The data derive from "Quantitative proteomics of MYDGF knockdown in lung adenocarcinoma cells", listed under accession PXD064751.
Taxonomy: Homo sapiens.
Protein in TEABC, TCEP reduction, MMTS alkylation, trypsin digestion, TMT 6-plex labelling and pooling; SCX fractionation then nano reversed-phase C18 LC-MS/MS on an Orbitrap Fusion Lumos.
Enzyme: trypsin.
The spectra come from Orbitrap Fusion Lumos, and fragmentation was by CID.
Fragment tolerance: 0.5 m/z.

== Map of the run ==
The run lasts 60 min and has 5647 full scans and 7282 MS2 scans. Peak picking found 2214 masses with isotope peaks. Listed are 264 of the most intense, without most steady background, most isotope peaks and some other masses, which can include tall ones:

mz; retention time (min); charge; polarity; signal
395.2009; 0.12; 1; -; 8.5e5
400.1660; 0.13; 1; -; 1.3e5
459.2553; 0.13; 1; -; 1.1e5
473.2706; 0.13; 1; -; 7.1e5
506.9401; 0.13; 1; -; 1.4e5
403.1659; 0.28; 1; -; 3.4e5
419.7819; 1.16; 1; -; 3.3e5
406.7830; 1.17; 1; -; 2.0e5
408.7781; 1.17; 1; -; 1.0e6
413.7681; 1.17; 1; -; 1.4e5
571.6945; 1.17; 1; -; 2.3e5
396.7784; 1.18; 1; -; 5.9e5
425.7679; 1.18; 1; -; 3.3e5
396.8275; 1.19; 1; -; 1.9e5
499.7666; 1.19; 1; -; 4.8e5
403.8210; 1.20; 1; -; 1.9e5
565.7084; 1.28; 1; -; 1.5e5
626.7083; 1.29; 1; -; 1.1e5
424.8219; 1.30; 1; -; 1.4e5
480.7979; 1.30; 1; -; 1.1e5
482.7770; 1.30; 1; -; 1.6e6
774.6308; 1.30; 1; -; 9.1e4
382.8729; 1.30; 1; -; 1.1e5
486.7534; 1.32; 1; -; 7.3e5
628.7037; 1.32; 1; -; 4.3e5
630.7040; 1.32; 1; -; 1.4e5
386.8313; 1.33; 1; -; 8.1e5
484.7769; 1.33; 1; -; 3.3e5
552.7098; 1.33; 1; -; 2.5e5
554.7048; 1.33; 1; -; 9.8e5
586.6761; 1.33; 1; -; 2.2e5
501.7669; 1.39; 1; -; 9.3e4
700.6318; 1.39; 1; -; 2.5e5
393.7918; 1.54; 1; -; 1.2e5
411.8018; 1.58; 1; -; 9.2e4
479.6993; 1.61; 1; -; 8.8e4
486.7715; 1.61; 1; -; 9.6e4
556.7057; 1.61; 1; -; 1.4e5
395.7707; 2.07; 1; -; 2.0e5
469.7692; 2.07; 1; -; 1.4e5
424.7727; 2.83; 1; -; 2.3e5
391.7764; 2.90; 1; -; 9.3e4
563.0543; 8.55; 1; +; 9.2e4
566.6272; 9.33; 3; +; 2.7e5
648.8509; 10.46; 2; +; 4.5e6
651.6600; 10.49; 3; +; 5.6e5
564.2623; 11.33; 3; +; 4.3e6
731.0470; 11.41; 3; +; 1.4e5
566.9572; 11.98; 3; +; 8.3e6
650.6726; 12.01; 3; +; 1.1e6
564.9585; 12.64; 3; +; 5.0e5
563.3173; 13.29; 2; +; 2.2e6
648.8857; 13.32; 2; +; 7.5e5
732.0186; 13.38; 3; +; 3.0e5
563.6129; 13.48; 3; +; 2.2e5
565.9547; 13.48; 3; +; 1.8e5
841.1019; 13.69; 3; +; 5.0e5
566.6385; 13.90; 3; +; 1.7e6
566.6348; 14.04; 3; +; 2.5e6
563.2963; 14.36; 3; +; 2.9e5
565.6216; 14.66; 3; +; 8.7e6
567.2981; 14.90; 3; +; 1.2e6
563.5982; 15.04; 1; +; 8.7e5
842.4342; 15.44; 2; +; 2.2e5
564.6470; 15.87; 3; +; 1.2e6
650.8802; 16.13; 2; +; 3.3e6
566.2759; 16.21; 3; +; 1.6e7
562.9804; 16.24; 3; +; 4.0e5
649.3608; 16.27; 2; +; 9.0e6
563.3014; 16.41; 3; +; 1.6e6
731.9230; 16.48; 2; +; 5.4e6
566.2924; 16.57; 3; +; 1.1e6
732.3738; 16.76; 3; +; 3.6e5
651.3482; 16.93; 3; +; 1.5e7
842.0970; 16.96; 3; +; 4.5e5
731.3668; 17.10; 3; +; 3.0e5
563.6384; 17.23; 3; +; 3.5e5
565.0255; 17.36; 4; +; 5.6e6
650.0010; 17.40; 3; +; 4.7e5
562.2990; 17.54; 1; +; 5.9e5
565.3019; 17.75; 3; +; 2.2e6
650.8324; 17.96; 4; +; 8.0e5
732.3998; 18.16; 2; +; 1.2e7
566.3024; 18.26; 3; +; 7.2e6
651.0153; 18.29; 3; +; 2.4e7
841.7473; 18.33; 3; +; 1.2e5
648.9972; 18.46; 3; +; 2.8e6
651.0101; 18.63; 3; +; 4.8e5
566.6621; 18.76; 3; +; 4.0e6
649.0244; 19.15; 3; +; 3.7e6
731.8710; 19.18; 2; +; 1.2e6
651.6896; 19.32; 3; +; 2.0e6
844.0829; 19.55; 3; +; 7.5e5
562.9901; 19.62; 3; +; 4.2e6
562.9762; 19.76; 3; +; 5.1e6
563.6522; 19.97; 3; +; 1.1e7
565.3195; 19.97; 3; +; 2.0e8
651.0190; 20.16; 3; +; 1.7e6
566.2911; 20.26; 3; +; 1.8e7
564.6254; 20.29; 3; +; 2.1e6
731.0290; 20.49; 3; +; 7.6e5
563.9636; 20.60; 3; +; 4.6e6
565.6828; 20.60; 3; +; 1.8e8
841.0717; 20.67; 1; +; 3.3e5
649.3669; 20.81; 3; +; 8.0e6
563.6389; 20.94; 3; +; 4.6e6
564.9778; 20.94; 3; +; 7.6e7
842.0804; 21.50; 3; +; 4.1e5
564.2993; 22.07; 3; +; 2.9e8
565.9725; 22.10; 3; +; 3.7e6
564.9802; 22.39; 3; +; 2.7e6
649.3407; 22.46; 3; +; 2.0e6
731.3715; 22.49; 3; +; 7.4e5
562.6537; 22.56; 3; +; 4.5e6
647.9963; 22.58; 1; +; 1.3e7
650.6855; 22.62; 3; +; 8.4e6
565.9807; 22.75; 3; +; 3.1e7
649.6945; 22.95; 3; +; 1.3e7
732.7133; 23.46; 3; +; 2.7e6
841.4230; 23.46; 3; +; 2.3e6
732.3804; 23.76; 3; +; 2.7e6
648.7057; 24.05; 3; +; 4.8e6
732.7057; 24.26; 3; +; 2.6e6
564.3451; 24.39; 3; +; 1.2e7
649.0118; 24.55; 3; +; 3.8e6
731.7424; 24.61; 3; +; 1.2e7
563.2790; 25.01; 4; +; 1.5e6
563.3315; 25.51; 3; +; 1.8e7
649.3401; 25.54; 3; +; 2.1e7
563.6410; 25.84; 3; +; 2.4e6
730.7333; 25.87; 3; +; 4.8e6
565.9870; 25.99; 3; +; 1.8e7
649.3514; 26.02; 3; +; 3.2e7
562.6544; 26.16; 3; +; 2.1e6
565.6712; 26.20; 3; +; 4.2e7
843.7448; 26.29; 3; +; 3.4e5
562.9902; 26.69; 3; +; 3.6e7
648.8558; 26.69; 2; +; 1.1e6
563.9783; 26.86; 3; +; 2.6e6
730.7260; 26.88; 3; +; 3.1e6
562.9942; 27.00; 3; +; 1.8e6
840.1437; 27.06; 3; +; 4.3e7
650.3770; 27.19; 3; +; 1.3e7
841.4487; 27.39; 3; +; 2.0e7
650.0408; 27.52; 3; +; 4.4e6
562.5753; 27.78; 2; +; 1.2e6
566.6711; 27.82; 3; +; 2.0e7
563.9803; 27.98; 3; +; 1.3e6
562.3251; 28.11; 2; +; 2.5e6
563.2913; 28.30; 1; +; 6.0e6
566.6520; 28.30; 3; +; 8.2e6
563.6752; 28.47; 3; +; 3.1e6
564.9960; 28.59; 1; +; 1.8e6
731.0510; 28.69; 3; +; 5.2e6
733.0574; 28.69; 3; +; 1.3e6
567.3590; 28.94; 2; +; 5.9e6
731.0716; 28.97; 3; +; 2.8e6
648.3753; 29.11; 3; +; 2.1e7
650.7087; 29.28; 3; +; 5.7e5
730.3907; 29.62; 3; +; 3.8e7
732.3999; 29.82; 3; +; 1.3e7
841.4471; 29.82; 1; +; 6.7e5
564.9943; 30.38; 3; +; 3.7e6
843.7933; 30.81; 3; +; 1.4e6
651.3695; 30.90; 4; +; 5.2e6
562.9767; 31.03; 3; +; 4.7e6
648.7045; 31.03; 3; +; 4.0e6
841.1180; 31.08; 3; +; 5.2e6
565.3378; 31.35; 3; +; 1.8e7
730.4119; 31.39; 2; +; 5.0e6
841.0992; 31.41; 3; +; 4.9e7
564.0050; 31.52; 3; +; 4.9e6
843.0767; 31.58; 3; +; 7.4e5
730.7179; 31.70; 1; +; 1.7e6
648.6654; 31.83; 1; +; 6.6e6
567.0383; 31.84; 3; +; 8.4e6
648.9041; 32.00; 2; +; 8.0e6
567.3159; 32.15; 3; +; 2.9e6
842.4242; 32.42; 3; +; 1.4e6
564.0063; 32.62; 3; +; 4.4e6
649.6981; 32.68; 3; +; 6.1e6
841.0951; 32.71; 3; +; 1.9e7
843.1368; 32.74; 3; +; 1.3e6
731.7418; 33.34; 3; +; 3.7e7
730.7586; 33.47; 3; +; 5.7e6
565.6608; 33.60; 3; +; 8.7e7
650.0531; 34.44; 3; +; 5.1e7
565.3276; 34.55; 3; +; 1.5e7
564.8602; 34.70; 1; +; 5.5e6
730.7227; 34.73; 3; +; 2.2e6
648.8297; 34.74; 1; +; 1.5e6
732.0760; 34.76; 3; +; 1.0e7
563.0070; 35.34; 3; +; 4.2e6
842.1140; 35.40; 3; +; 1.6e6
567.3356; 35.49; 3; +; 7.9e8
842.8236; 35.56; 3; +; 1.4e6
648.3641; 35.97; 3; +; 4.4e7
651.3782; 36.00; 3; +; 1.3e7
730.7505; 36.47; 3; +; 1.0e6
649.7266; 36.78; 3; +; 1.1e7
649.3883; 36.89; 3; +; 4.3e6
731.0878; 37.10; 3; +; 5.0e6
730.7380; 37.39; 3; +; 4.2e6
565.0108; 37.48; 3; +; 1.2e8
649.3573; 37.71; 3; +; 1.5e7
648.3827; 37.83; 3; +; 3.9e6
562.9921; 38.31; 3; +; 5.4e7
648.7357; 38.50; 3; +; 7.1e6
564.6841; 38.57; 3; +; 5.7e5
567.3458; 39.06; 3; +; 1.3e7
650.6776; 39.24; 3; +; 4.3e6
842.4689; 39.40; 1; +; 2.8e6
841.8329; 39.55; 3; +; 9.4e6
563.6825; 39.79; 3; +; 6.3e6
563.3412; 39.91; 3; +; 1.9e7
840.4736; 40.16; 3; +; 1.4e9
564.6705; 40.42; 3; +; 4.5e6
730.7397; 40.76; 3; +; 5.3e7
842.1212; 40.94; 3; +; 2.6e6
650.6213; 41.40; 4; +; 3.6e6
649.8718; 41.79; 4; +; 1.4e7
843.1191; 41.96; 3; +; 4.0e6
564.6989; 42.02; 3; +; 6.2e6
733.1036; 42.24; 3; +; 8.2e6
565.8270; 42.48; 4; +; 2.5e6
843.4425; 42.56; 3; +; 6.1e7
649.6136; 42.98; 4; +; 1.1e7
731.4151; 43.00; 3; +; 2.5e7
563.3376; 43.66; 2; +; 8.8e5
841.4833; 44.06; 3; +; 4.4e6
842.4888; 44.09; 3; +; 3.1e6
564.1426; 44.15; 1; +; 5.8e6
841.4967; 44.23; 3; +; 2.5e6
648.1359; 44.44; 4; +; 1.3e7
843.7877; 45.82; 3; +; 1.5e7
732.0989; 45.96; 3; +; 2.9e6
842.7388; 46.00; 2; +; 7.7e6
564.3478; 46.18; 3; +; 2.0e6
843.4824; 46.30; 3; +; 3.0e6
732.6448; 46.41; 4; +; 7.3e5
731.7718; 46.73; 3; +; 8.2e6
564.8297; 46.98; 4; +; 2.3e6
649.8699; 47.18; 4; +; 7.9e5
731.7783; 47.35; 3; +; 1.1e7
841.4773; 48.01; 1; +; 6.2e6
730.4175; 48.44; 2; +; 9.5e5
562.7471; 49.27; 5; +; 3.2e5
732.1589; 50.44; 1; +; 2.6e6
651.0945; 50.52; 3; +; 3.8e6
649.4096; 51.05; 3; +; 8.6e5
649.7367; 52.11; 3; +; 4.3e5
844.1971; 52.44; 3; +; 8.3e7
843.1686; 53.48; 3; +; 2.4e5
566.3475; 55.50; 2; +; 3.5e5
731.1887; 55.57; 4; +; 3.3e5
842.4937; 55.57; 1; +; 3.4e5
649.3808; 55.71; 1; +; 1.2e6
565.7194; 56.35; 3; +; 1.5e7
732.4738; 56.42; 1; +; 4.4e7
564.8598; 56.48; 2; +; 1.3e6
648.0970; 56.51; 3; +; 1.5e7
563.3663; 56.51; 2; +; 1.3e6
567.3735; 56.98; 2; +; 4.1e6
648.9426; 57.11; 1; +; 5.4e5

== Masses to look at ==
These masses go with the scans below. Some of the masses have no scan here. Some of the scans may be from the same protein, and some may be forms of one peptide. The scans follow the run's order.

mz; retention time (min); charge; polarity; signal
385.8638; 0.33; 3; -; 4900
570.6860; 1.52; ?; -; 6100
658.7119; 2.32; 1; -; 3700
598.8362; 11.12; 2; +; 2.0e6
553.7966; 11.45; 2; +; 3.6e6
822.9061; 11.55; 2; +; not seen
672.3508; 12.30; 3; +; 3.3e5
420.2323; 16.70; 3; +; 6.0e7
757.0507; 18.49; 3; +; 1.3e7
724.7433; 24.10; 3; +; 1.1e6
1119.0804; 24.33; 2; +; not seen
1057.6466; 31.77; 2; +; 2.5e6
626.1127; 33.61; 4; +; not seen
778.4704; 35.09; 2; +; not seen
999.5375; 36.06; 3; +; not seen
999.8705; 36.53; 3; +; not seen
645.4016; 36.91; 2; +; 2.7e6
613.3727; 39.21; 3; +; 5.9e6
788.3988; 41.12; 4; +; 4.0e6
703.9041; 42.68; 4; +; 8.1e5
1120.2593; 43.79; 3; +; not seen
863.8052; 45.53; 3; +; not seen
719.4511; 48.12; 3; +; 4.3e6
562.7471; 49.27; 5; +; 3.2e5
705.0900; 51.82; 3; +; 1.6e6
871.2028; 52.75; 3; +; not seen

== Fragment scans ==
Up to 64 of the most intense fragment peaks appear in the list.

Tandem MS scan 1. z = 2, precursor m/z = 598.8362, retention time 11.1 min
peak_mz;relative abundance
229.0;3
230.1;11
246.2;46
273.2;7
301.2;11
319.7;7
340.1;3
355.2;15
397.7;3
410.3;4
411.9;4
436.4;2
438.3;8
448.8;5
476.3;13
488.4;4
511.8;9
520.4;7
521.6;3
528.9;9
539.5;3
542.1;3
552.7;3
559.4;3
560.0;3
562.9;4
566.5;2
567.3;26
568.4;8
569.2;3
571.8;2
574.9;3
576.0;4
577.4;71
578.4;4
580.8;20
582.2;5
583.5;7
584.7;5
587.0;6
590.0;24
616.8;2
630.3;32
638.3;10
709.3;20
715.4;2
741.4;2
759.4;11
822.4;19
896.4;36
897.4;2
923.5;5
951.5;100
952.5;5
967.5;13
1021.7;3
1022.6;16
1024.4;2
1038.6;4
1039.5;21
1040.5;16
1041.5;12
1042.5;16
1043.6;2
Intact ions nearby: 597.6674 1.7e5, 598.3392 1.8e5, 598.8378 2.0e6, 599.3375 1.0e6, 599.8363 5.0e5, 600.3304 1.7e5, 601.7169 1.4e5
Explained peaks: 229.0 -> y2-NH3; 246.2 -> y2; 273.2 -> a1; 301.2 -> b1; 355.2 -> b5++; 410.3 -> a2; 438.3 -> b2; 448.8 -> y8++; 476.3 -> b7++; 511.8 -> b8++; 539.5 -> a3; 559.4 -> y5; 567.3 -> b3; 568.4 -> b3 isotope; 590.0 -> parent-H2O++; 630.3 -> y6; 638.3 -> b4; 709.3 -> b5; 741.4 -> y7-H2O; 759.4 -> y7; 822.4 -> b6; 896.4 -> y8; 897.4 -> y8 isotope; 923.5 -> a7; 951.5 -> b7; 952.5 -> b7 isotope; 1022.6 -> b8
Sequence: (tmt)-AHEAALEAR, probability 0.99

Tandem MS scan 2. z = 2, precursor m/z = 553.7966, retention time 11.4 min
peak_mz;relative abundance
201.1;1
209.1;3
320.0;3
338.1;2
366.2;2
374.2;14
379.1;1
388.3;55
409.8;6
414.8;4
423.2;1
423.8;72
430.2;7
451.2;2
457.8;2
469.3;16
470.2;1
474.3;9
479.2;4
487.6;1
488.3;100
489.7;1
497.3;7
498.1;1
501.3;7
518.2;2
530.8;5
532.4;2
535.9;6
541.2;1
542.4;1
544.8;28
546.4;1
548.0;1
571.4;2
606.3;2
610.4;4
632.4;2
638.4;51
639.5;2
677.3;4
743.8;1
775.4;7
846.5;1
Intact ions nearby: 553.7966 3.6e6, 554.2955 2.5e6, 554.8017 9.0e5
Explained peaks: 388.3 -> b5++; 423.8 -> b6++; 430.2 -> b2; 469.3 -> y4; 470.2 -> y4 isotope; 488.3 -> b7++; 501.3 -> b3; 544.8 -> parent-H2O++; 610.4 -> a4; 638.4 -> b4; 639.5 -> b4 isotope; 677.3 -> y6; 775.4 -> b5; 846.5 -> b6
Sequence: (tmt)-AEAHHAEL, probability 0.99

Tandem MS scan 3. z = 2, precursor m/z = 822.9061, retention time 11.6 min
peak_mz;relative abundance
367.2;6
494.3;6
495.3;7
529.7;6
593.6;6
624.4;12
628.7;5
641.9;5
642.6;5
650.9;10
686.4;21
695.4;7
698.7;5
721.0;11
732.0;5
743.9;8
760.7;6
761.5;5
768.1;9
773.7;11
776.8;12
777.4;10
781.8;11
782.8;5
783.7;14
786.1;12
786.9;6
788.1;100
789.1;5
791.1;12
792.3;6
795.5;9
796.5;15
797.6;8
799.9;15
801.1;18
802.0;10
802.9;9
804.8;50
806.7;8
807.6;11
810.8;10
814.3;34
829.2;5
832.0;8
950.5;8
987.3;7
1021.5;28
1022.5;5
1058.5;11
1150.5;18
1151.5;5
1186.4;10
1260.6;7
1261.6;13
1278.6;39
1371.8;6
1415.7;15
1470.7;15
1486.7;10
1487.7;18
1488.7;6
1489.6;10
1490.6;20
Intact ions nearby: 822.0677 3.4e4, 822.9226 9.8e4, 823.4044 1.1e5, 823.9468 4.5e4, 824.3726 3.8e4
Explained peaks: no assignments
Sequence: none found

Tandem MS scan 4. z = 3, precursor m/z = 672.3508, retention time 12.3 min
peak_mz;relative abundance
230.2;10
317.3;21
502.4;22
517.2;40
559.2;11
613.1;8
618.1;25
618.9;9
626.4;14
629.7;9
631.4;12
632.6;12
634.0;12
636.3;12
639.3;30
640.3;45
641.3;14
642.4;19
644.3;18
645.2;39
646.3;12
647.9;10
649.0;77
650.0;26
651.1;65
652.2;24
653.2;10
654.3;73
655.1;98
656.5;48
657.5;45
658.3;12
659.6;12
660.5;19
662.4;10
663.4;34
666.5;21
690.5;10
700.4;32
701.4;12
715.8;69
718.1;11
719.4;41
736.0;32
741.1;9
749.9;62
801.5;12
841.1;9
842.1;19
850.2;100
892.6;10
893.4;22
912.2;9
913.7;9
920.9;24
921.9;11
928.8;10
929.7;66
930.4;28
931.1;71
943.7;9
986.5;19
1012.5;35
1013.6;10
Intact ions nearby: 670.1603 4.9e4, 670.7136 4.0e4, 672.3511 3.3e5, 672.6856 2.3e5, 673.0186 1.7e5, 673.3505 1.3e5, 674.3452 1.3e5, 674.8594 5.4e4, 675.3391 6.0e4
Explained peaks: 317.3 -> b1; 502.4 -> b6++; 517.2 -> y5; 649.0 -> y12++; 666.5 -> parent-H2O+++; 700.4 -> b10++; 719.4 -> b4; 741.1 -> b11-H2O++; 749.9 -> b11++; 801.5 -> y8 or y14++; 842.1 -> b13++; 850.2 -> y15++; 892.6 -> b14++; 912.2 -> b15-H2O++; 920.9 -> b15++; 986.5 -> b6-NH3; 1012.5 -> y10; 1013.6 -> y10 isotope
Sequence: (tmt)-SPSW(diox)QRPNQGVPSTGR, probability 0.85

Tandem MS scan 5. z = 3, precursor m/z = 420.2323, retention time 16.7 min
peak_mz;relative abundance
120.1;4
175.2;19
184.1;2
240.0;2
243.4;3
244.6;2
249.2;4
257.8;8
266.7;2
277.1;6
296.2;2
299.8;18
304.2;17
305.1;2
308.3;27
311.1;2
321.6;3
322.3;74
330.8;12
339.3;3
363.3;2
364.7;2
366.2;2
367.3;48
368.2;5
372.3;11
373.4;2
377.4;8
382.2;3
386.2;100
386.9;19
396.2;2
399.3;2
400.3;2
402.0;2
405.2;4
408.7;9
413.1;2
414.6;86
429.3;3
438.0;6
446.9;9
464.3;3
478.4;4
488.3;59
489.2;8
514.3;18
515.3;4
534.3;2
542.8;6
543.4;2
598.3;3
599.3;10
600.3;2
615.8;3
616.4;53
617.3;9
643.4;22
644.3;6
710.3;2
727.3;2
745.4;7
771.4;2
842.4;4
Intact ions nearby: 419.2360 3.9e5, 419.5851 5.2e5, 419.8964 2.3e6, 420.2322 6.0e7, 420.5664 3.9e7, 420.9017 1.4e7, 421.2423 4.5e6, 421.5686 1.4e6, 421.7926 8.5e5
Explained peaks: 120.1 -> F immonium; 175.2 -> y1; 257.8 -> b2++; 299.8 -> y5-H2O++; 304.2 -> y2; 322.3 -> b3++; 339.3 -> a1; 367.3 -> b1; 368.2 -> b1 isotope; 377.4 -> b4-H2O++; 386.2 -> b4++; 414.6 -> parent-H2O+++; 446.9 -> y7++; 478.4 -> b6++; 488.3 -> y4; 489.2 -> y4 isotope; 514.3 -> b2; 515.3 -> b2 isotope; 542.8 -> b7++; 599.3 -> y5-NH3; 600.3 -> y5-NH3 isotope; 616.4 -> y5; 617.3 -> y5 isotope; 643.4 -> b3; 644.3 -> b3 isotope; 727.3 -> y6-H2O; 745.4 -> y6; 771.4 -> b4; 842.4 -> b5
Sequence: (tmt)-HFEQAIER, probability 0.99

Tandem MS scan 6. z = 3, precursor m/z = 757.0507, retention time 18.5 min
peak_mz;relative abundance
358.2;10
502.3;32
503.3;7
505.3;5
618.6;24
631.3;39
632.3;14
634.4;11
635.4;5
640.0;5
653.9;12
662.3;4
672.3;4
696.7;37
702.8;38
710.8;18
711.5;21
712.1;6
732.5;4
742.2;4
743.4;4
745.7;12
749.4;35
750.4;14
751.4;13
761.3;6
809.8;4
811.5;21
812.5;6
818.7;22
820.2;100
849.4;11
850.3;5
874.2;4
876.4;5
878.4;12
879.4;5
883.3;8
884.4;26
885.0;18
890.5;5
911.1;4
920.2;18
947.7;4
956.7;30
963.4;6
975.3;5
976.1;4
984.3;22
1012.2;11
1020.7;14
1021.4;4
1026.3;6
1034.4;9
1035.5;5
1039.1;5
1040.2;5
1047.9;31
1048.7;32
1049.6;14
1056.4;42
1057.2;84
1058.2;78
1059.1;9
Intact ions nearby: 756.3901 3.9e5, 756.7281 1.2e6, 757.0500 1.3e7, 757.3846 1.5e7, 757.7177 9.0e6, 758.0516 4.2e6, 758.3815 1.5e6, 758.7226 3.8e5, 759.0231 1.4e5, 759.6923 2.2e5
Explained peaks: 358.2 -> b1; 502.3 -> y4; 503.3 -> y4 isotope; 505.3 -> b2; 618.6 -> b6++; 631.3 -> y5; 632.3 -> y5 isotope; 634.4 -> b3; 635.4 -> b3 isotope; 653.9 -> b7++; 696.7 -> y9++; 710.8 -> b8++; 749.4 -> b4; 750.4 -> b4 isotope; 818.7 -> y11++; 820.2 -> b9++; 849.4 -> y6; 850.3 -> y6 isotope; 878.4 -> b5; 879.4 -> b5 isotope; 883.3 -> y12++; 884.4 -> b10++; 920.2 -> b11++; 956.7 -> y13++; 963.4 -> y7; 984.3 -> b12++; 1034.4 -> y8; 1035.5 -> y8 isotope; 1047.9 -> b13++
Sequence: (tmt)-QFEDEK(tmt)ANW(diox)EAQQR, probability 0.90

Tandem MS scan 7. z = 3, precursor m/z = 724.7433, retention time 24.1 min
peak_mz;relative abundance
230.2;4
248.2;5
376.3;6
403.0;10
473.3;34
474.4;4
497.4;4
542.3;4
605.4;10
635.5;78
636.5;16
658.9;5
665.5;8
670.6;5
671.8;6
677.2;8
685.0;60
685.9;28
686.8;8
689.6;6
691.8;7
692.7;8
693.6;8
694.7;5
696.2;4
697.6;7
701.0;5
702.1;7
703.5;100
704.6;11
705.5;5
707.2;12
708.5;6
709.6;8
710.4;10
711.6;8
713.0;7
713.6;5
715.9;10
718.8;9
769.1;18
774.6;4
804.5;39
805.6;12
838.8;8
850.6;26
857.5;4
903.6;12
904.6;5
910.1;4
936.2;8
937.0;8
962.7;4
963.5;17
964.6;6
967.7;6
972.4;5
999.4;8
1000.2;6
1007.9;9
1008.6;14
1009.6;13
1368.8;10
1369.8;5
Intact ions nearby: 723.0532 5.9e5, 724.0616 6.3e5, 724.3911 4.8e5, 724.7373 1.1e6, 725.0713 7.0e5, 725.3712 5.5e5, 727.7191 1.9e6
Explained peaks: 376.3 -> y1; 403.0 -> y5++; 473.3 -> y2; 474.4 -> y2 isotope; 542.3 -> b7++; 635.5 -> b9++; 636.5 -> y3; 685.0 -> b10++; 718.8 -> parent-H2O+++; 769.1 -> b12++; 804.5 -> y5; 805.6 -> y5 isotope; 850.6 -> b13++; 903.6 -> y6; 904.6 -> y6 isotope; 1368.8 -> b10; 1369.8 -> b10 isotope
Sequence: (tmt)-TRLQPEEADVPAYPK(tmt), probability 0.99

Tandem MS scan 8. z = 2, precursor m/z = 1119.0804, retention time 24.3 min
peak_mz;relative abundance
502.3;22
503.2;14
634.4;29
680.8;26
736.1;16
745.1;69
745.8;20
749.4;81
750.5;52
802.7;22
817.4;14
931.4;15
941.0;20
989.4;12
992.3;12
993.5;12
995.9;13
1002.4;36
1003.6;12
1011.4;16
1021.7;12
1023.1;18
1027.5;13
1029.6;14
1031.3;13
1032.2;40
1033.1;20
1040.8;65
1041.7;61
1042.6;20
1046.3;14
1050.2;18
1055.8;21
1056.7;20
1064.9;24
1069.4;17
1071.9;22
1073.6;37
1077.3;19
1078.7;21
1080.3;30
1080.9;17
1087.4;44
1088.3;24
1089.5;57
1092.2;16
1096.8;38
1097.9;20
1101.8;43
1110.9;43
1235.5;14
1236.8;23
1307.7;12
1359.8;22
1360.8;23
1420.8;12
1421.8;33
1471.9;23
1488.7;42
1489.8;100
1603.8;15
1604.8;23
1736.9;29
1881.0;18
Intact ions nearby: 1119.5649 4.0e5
Against scan 6, the neutral mass is about 31.98 Da lighter. Recurring here: that scan's b3, b4 and y4. Moved by the same mass, divided by the ion's charge: that scan's b13++ to 1032.2, y6 to 817.4, y7 to 931.4, y8 to 1002.4, y11++ to 802.7.
Explained peaks: 502.3 -> y4; 634.4 -> b3; 745.1 -> y10++; 749.4 -> b4; 802.7 -> y11++; 817.4 -> y6; 931.4 -> y7; 1002.4 -> y8; 1003.6 -> y8 isotope; 1032.2 -> b13++; 1110.9 -> parent-NH3++; 1235.5 -> b6; 1359.8 -> y9; 1360.8 -> y9 isotope; 1420.8 -> b8; 1488.7 -> y10; 1603.8 -> y11
Sequence: (tmt)-QFEDEK(tmt)ANWEAQQR, probability 0.99

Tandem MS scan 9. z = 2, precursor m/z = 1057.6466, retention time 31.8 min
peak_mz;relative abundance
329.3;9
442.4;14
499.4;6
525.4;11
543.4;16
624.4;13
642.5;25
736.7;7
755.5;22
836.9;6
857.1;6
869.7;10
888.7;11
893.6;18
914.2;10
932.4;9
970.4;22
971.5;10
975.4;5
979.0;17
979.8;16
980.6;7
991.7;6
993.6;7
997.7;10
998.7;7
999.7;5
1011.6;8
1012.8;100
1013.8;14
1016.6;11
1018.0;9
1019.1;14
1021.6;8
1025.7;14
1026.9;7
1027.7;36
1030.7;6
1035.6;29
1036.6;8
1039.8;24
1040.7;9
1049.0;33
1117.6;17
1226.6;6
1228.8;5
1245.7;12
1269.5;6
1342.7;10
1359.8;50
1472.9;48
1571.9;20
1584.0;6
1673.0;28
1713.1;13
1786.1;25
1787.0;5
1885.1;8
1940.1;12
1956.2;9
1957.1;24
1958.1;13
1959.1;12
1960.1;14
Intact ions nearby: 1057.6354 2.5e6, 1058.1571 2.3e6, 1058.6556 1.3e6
Explained peaks: 329.3 -> b1; 442.4 -> b2; 525.4 -> b3-H2O; 543.4 -> b3; 624.4 -> b4-H2O; 642.5 -> b4; 755.5 -> b5; 836.9 -> y12++; 857.1 -> b11++; 869.7 -> b6; 888.7 -> y5; 893.6 -> y13++; 914.2 -> b12++; 997.7 -> b7; 1016.6 -> y6; 1049.0 -> parent-H2O++; 1117.6 -> y7; 1226.6 -> b9; 1228.8 -> y8-NH3; 1245.7 -> y8; 1342.7 -> y9-NH3; 1359.8 -> y9; 1472.9 -> y10; 1571.9 -> y11; 1584.0 -> b10; 1673.0 -> y12; 1713.1 -> b11; 1786.1 -> y13; 1787.0 -> y13 isotope; 1940.1 -> b13
Sequence: (tmt)-VLTVINQTQK(tmt)ENLR, probability 0.99

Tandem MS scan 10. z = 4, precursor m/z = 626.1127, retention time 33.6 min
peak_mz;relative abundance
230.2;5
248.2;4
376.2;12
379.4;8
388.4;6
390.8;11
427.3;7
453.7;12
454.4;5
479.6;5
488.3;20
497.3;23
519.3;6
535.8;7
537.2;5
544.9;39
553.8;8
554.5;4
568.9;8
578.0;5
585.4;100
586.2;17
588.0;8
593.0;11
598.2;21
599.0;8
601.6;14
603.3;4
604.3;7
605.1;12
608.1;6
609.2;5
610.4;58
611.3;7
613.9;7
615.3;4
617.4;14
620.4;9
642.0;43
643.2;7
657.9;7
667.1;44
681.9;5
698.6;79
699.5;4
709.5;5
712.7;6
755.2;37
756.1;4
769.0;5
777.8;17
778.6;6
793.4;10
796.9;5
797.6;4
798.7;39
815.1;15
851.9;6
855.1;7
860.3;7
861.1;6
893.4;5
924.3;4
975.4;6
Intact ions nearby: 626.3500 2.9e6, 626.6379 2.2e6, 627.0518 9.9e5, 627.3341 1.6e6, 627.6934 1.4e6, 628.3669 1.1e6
Explained peaks: 453.7 -> b7++; 488.3 -> y6++; 497.3 -> b8++; 544.9 -> b9-H2O++; 585.4 -> y8++; 601.6 -> b10-H2O++; 610.4 -> b10++; 642.0 -> y9++; 667.1 -> b11++; 698.6 -> y10++; 755.2 -> y11++; 793.4 -> b6; 798.7 -> y12++; 855.1 -> y13++
Sequence: (tmt)-GNGTSM(ox)ISLIIPPK(tmt)DQISR, probability 0.99

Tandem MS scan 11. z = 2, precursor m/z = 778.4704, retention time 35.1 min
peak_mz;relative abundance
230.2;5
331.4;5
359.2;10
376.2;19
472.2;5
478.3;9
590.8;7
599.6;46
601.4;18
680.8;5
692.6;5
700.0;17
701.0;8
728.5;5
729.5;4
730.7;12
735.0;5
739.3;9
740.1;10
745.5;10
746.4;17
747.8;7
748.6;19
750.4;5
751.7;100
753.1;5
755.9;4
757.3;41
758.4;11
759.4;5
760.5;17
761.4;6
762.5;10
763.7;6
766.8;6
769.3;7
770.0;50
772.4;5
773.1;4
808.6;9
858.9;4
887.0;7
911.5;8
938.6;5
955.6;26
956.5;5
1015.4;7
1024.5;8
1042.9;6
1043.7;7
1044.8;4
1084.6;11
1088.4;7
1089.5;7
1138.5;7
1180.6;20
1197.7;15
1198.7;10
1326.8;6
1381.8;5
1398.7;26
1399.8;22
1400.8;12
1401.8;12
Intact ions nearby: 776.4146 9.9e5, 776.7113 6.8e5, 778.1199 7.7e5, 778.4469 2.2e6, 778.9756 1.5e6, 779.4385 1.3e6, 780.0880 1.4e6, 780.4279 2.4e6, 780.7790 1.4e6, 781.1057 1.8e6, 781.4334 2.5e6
Explained peaks: 331.4 -> a1; 359.2 -> b1; 376.2 -> y1; 472.2 -> b2; 478.3 -> y5++; 599.6 -> y7++; 601.4 -> b3; 770.0 -> parent-H2O++; 808.6 -> y4; 911.5 -> b5; 938.6 -> y5-NH3; 955.6 -> y5; 956.5 -> y5 isotope; 1024.5 -> b6; 1084.6 -> y6; 1180.6 -> b7; 1197.7 -> y7; 1198.7 -> y7 isotope
Sequence: (tmt)-ELEFYLRK(tmt), probability 0.99

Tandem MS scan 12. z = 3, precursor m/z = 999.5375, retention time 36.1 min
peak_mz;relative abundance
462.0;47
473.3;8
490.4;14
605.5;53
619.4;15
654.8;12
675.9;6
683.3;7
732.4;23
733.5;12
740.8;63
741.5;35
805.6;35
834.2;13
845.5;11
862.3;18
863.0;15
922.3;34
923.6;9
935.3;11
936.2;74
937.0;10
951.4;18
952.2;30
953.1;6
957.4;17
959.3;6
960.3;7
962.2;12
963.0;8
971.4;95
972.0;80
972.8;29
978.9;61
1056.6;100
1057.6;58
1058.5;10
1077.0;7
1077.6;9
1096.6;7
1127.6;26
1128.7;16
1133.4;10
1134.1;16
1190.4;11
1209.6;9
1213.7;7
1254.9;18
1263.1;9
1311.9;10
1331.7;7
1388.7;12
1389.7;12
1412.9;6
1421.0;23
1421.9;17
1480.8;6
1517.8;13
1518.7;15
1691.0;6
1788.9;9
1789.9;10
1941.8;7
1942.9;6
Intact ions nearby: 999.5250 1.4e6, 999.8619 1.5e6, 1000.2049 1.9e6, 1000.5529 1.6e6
Explained peaks: 462.0 -> b4++; 473.3 -> y2-NH3; 490.4 -> y2; 619.4 -> y3; 654.8 -> b8++; 732.4 -> y4; 733.5 -> y4 isotope; 740.8 -> b10++; 845.5 -> y5; 862.3 -> b13++; 935.3 -> b14++; 952.2 -> y16++; 962.2 -> b15-H2O++; 971.4 -> b15++; 1056.6 -> y7; 1057.6 -> y7 isotope; 1077.0 -> b17++; 1077.6 -> b6-NH3; 1127.6 -> y8; 1128.7 -> y8 isotope; 1133.4 -> b18++; 1331.7 -> y10; 1388.7 -> y11; 1389.7 -> y11 isotope; 1517.8 -> y12; 1518.7 -> y12 isotope; 1788.9 -> y15; 1789.9 -> y15 isotope
Sequence: (tmt)-YGK(tmt)DATNVGDEGGFAPNILENK(tmt), probability 0.99

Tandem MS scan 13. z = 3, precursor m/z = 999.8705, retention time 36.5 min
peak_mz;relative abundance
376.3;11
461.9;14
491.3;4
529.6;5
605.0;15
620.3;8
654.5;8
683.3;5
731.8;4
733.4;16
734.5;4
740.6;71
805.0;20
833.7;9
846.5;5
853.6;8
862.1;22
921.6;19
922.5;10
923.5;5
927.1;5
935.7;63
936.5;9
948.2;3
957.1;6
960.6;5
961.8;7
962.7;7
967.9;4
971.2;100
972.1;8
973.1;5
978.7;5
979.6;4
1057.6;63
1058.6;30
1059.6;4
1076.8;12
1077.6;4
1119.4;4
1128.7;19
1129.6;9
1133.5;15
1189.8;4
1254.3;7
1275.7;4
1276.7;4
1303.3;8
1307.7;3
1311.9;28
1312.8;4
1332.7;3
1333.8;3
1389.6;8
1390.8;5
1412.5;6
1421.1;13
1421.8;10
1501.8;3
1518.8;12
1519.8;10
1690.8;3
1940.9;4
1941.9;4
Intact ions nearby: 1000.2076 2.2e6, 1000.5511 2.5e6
Relative to scan 12, this peptide measures about 1.00 Da heavier. The peaks in common include that scan's b4++, b8++, b10++, b13++, b14++, b15++, b17++ and b18++.
Explained peaks: 376.3 -> y1; 461.9 -> b4++; 491.3 -> y2; 605.0 -> b7++; 620.3 -> y3; 654.5 -> b8++; 733.4 -> y4; 734.5 -> y4 isotope; 740.6 -> b10++; 805.0 -> b11++; 833.7 -> b12++; 862.1 -> b13++; 935.7 -> b14++; 960.6 -> y6; 971.2 -> b15++; 1057.6 -> y7; 1058.6 -> y7 isotope; 1076.8 -> b17++; 1128.7 -> y8; 1129.6 -> y8 isotope; 1133.5 -> b18++; 1189.8 -> b19++; 1254.3 -> b20++; 1275.7 -> y9; 1276.7 -> y9 isotope; 1307.7 -> b8; 1311.9 -> b21++; 1332.7 -> y10; 1333.8 -> y10 isotope; 1389.6 -> y11; 1390.8 -> y11 isotope; 1501.8 -> y12-NH3; 1518.8 -> y12; 1519.8 -> y12 isotope; 1690.8 -> y14; 1940.9 -> b15; 1941.9 -> b15 isotope
Sequence: (tmt)-YGK(tmt)DATNVGDEGGFAPNILEN(deam)K(tmt), probability 0.99

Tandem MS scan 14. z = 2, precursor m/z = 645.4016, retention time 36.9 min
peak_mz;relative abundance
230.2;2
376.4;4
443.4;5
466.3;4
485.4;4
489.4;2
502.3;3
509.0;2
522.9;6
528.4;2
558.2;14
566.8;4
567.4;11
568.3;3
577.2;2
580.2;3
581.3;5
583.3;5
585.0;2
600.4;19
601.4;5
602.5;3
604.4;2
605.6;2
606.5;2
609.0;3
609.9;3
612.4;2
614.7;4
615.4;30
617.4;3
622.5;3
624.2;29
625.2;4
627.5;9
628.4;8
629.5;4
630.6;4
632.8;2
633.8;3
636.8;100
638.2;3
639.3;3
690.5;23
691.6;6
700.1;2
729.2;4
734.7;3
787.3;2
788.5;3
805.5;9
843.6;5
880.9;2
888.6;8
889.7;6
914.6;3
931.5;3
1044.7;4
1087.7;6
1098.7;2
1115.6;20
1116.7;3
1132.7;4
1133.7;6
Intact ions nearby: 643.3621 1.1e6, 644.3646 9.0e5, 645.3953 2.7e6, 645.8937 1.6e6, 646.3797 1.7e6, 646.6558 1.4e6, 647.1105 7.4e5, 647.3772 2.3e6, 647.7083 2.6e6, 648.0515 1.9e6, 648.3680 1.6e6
Explained peaks: 485.4 -> b2; 583.3 -> b3-NH3; 600.4 -> b3; 601.4 -> b3 isotope; 636.8 -> parent-H2O++; 690.5 -> y6; 691.6 -> y6 isotope; 788.5 -> y7-NH3; 805.5 -> y7; 843.6 -> b5-NH3; 914.6 -> b6-NH3; 931.5 -> b6; 1044.7 -> b7; 1098.7 -> b8-NH3; 1115.6 -> b8; 1116.7 -> b8 isotope
Sequence: (tmt)-VRDLFALAR, probability 0.99

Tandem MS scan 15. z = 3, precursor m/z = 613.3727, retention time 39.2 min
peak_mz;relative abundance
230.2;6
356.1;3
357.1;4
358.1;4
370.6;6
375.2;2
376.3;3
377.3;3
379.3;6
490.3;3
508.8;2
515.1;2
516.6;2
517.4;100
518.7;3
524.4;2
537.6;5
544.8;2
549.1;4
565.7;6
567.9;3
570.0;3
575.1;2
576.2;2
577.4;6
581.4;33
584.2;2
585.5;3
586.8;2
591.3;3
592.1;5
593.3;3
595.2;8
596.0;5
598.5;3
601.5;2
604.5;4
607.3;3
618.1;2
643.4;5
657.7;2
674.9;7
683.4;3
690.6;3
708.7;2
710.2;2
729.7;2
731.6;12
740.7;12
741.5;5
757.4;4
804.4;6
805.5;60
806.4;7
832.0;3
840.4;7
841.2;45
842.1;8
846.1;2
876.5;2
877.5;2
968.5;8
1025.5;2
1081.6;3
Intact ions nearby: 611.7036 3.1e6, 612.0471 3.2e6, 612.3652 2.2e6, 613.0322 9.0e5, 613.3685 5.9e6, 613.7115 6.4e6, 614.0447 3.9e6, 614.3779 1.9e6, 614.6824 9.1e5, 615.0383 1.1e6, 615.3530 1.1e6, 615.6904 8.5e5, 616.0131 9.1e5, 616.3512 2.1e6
Explained peaks: 376.3 -> y1; 490.3 -> b2; 517.4 -> y6++; 577.4 -> b3; 643.4 -> y3-NH3; 674.9 -> y9++; 690.6 -> b4; 731.6 -> y10++; 740.7 -> y4-NH3; 757.4 -> y4; 805.5 -> b5; 806.4 -> b5 isotope; 968.5 -> b6; 1081.6 -> b7
Sequence: (tmt)-FLSLDYIPQRK(tmt), probability 0.99

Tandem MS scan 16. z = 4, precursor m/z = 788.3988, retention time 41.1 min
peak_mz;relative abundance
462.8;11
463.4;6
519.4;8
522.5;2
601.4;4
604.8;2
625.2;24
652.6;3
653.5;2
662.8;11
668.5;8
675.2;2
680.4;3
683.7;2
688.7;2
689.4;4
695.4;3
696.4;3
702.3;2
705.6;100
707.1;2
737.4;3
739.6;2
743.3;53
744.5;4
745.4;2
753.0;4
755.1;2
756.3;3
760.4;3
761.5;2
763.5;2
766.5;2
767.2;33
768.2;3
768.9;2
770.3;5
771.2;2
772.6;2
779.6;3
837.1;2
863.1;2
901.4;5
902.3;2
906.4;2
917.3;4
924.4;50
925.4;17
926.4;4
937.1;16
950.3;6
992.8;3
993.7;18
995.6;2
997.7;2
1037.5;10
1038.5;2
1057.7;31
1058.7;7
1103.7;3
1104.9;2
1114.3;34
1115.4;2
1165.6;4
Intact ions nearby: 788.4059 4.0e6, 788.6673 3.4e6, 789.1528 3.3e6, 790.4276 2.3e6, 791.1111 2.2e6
Explained peaks: 462.8 -> y7++; 519.4 -> y8++; 625.2 -> b14+++; 662.8 -> b15+++; 680.4 -> y5; 695.4 -> b9++; 705.6 -> b16+++; 743.3 -> b17+++; 906.4 -> y7-H2O; 924.4 -> y7; 925.4 -> y7 isotope; 937.1 -> b14++; 993.7 -> b15++; 1037.5 -> y8; 1038.5 -> y8 isotope; 1057.7 -> b16++; 1114.3 -> b17++; 1165.6 -> y9
Sequence: (tmt)-DQHDTFFLRDPAEALQLPM(ox)DYVQR, probability 0.99

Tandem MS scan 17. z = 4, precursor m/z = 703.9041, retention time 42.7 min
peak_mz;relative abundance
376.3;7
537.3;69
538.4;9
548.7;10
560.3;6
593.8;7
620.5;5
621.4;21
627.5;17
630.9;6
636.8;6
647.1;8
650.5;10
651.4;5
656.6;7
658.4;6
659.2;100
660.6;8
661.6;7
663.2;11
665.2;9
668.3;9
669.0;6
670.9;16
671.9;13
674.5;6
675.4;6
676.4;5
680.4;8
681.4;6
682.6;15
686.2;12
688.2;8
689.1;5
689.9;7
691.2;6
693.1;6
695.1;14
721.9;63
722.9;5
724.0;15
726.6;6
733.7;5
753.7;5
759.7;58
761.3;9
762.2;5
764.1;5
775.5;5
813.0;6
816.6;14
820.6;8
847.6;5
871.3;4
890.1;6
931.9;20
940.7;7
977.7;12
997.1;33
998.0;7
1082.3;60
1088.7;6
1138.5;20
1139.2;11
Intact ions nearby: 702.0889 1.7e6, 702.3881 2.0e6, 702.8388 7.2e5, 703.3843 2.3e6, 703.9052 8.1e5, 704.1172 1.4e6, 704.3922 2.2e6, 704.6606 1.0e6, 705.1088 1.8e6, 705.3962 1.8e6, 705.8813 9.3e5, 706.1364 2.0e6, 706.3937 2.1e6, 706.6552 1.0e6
Explained peaks: 537.3 -> y5; 538.4 -> y5 isotope; 650.5 -> y6; 651.4 -> y6 isotope; 724.0 -> b9++; 816.6 -> b11++; 820.6 -> y8; 890.1 -> b12++; 940.7 -> b13++; 997.1 -> b14++; 1082.3 -> b16++; 1138.5 -> b17++
Sequence: (tmt)-EM(ox)AGDNK(tmt)LLGQFTLIGIPPAPR, probability 0.90

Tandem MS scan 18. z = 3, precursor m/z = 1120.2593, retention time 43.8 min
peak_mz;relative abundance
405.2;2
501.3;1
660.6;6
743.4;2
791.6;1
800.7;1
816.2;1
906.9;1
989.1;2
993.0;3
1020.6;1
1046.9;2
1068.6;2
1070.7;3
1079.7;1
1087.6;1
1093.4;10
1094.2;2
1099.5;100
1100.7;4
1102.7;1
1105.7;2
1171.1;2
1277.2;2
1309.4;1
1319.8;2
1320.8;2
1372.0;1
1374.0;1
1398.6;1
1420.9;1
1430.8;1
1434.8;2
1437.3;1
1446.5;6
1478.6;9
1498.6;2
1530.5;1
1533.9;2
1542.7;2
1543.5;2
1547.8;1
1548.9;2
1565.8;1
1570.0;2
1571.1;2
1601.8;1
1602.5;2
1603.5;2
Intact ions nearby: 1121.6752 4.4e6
Explained peaks: 660.6 -> y9++; 993.0 -> y15++
Sequence: (tmt)-AAELEM(ox)ELNEHSLVIDTLK(tmt)EVDETR, probability 0.90

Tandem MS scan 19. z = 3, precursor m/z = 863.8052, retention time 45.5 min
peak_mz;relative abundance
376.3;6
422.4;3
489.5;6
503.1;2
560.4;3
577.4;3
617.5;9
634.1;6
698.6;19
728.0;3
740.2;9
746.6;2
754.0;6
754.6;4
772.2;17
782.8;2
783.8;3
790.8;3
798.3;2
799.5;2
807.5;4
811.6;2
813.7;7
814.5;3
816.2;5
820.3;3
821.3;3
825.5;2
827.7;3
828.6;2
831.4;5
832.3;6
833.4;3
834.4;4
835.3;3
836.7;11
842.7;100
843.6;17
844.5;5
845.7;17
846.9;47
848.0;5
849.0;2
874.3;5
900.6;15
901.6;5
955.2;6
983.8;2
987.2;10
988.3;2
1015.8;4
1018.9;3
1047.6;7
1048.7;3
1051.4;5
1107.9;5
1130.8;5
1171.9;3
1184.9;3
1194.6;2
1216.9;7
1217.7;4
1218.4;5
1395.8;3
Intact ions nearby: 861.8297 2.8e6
Explained peaks: 376.3 -> y1; 489.5 -> y2; 560.4 -> y3; 617.5 -> y4; 634.1 -> b9++; 698.6 -> b10++; 746.6 -> y5; 772.2 -> b11++; 843.6 -> y6; 845.7 -> b12++; 900.6 -> y7; 987.2 -> b15++; 1047.6 -> y8; 1048.7 -> y8 isotope; 1194.6 -> y9; 1395.8 -> b10
Sequence: (tmt)-SREFIGSFLEM(ox)FGPEGALK(tmt), probability 0.99

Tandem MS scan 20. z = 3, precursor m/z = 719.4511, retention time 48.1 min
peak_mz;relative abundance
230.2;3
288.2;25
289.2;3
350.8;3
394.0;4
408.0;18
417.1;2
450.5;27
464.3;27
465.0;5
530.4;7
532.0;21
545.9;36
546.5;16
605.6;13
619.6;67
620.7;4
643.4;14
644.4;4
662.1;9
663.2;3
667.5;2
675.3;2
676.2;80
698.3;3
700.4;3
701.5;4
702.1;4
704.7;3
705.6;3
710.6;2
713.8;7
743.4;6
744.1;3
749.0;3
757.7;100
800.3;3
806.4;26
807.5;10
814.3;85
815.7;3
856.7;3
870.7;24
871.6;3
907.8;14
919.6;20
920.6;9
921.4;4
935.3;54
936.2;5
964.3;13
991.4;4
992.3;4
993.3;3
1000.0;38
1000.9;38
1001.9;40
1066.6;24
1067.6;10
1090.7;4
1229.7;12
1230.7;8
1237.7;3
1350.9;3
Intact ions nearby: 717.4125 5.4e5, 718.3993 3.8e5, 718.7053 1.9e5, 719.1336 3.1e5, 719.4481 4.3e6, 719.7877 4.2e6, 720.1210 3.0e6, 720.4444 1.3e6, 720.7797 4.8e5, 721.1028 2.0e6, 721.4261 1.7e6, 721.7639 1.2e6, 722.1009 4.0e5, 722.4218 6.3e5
Explained peaks: 288.2 -> y2; 350.8 -> b2++; 408.0 -> b3++; 417.1 -> y3; 464.3 -> b4++; 530.4 -> y4; 545.9 -> b5++; 605.6 -> y12+++; 619.6 -> b6++; 643.4 -> y5; 644.4 -> y5 isotope; 676.2 -> b7++; 700.4 -> b2; 757.7 -> b8++; 806.4 -> y6; 807.5 -> y6 isotope; 814.3 -> b9++; 870.7 -> b10++; 907.8 -> y12++; 919.6 -> y7; 920.6 -> y7 isotope; 935.3 -> b11++; 1066.6 -> y8; 1067.6 -> y8 isotope; 1090.7 -> b5; 1229.7 -> y9; 1230.7 -> y9 isotope; 1237.7 -> b6; 1350.9 -> b7
Sequence: (tmt)-LK(tmt)NLYFLYLIELR, probability 0.99

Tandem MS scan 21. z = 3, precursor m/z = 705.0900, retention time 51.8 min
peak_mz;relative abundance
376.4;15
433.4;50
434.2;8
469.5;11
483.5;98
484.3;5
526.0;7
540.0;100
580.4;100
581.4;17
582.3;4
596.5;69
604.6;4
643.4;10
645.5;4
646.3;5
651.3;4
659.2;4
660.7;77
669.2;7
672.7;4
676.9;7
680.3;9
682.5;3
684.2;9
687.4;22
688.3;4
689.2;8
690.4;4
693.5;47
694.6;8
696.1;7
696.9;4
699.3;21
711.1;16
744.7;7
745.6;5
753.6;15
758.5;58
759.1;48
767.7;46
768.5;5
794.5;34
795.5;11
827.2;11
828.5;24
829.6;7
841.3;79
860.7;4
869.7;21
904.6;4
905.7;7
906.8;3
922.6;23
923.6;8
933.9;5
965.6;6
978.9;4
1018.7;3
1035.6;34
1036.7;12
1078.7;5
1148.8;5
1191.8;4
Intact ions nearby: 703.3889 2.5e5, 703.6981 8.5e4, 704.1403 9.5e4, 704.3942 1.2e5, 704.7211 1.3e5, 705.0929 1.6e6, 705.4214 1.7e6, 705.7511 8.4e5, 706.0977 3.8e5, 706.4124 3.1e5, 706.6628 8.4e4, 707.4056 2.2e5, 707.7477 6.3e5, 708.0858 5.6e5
Explained peaks: 376.4 -> y1; 433.4 -> y2; 434.2 -> y2 isotope; 483.5 -> b7++; 540.0 -> b8++; 580.4 -> y3; 581.4 -> y3 isotope; 596.5 -> b9++; 643.4 -> y9++; 660.7 -> b10++; 693.5 -> y4; 694.6 -> y4 isotope; 711.1 -> b11++; 758.5 -> b12-H2O++; 767.7 -> b12++; 794.5 -> y5; 795.5 -> y5 isotope; 828.5 -> b6; 829.6 -> b6 isotope; 841.3 -> b13++; 869.7 -> b14++; 904.6 -> y6-H2O; 905.7 -> y6-NH3; 906.8 -> y6-NH3 isotope; 922.6 -> y6; 923.6 -> y6 isotope; 965.6 -> b7; 1018.7 -> y7-NH3; 1035.6 -> y7; 1036.7 -> y7 isotope; 1078.7 -> b8; 1148.8 -> y8; 1191.8 -> b9
Sequence: (tmt)-TASPLEHILQTLFGK(tmt), probability 0.99

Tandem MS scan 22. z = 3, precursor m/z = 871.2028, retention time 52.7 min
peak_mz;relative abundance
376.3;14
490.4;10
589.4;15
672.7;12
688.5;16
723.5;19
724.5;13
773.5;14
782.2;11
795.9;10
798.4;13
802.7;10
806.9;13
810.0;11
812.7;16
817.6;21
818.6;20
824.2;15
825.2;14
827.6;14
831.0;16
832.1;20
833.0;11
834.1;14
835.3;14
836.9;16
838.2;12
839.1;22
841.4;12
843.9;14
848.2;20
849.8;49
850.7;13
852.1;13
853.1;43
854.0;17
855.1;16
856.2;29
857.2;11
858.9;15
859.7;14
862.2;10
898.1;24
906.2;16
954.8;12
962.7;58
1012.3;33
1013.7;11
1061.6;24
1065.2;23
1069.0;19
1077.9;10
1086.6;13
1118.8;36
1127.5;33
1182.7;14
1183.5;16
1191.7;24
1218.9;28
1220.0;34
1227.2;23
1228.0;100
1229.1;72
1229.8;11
Explained peaks: 376.3 -> y1; 723.5 -> y4; 773.5 -> b5; 782.2 -> b14++; 798.4 -> y14++; 1086.6 -> b8
Sequence: (tmt)-FVAIIIEASGGGAFLVLPLHK(tmt) selected as M+1, probability 0.50

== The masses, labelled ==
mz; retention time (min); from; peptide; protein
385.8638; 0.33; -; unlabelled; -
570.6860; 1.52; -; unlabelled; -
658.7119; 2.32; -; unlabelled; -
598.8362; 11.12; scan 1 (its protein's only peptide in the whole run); (tmt)-AHEAALEAR; ERC1 (rests on one peptide)
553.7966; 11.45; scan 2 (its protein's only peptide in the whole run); (tmt)-AEAHHAEL; SDF2 (rests on one peptide)
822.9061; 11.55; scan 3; unlabelled; -
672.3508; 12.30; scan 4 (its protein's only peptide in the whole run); (tmt)-SPSW(diox)QRPNQGVPSTGR; PDLIM5 (rests on one peptide)
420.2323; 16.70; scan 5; (tmt)-HFEQAIER; AFG3L2
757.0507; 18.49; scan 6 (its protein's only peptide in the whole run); (tmt)-QFEDEK(tmt)ANW(diox)EAQQR; SEPTIN7 (rests on one peptide)
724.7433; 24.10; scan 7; (tmt)-TRLQPEEADVPAYPK(tmt); DIDO1
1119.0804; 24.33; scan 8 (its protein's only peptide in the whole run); (tmt)-QFEDEK(tmt)ANWEAQQR; SEPTIN7 (rests on one peptide)
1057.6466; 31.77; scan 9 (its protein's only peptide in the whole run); (tmt)-VLTVINQTQK(tmt)ENLR; RPL35 (rests on one peptide)
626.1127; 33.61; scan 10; (tmt)-GNGTSM(ox)ISLIIPPK(tmt)DQISR; ETF1
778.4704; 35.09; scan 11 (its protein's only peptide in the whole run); (tmt)-ELEFYLRK(tmt); RPS8 (rests on one peptide)
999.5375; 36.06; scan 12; (tmt)-YGK(tmt)DATNVGDEGGFAPNILENK(tmt); ENO1
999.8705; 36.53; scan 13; (tmt)-YGK(tmt)DATNVGDEGGFAPNILEN(deam)K(tmt); ENO1
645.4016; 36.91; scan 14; (tmt)-VRDLFALAR; AFG3L2
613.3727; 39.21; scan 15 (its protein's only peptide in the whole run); (tmt)-FLSLDYIPQRK(tmt); CASP8 (rests on one peptide)
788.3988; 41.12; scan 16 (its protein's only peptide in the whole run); (tmt)-DQHDTFFLRDPAEALQLPM(ox)DYVQR; FARSA (rests on one peptide)
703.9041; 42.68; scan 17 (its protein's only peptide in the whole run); (tmt)-EM(ox)AGDNK(tmt)LLGQFTLIGIPPAPR; HSPA9 (rests on one peptide)
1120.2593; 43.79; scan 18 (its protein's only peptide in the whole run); (tmt)-AAELEM(ox)ELNEHSLVIDTLK(tmt)EVDETR; PFDN2 (rests on one peptide)
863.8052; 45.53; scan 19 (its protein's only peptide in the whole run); (tmt)-SREFIGSFLEM(ox)FGPEGALK(tmt); PCYT1A (rests on one peptide)
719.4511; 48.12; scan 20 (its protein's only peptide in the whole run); (tmt)-LK(tmt)NLYFLYLIELR; ERO1A (or a close relative) (rests on one peptide)
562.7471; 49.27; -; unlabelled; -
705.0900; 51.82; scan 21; (tmt)-TASPLEHILQTLFGK(tmt); DIDO1
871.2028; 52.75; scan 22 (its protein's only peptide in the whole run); (tmt)-FVAIIIEASGGGAFLVLPLHK(tmt) selected as M+1 (uncertain); CORO1C, if the peptide is right (rests on one peptide)

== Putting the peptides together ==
- Scans 5 and 14: 2 peptides of Mitochondrial inner membrane m-AAA protease component AFG3L2 (AFG3L2, Q9Y4W6). These scans cover residues 389-397 and 544-551 of its 797 residues.
- Scans 7 and 21: 2 peptides of Death-inducer obliterator 1 (DIDO1, Q9BTC0). These scans cover residues 1216-1230 and 1310-1324 of its 2240 residues.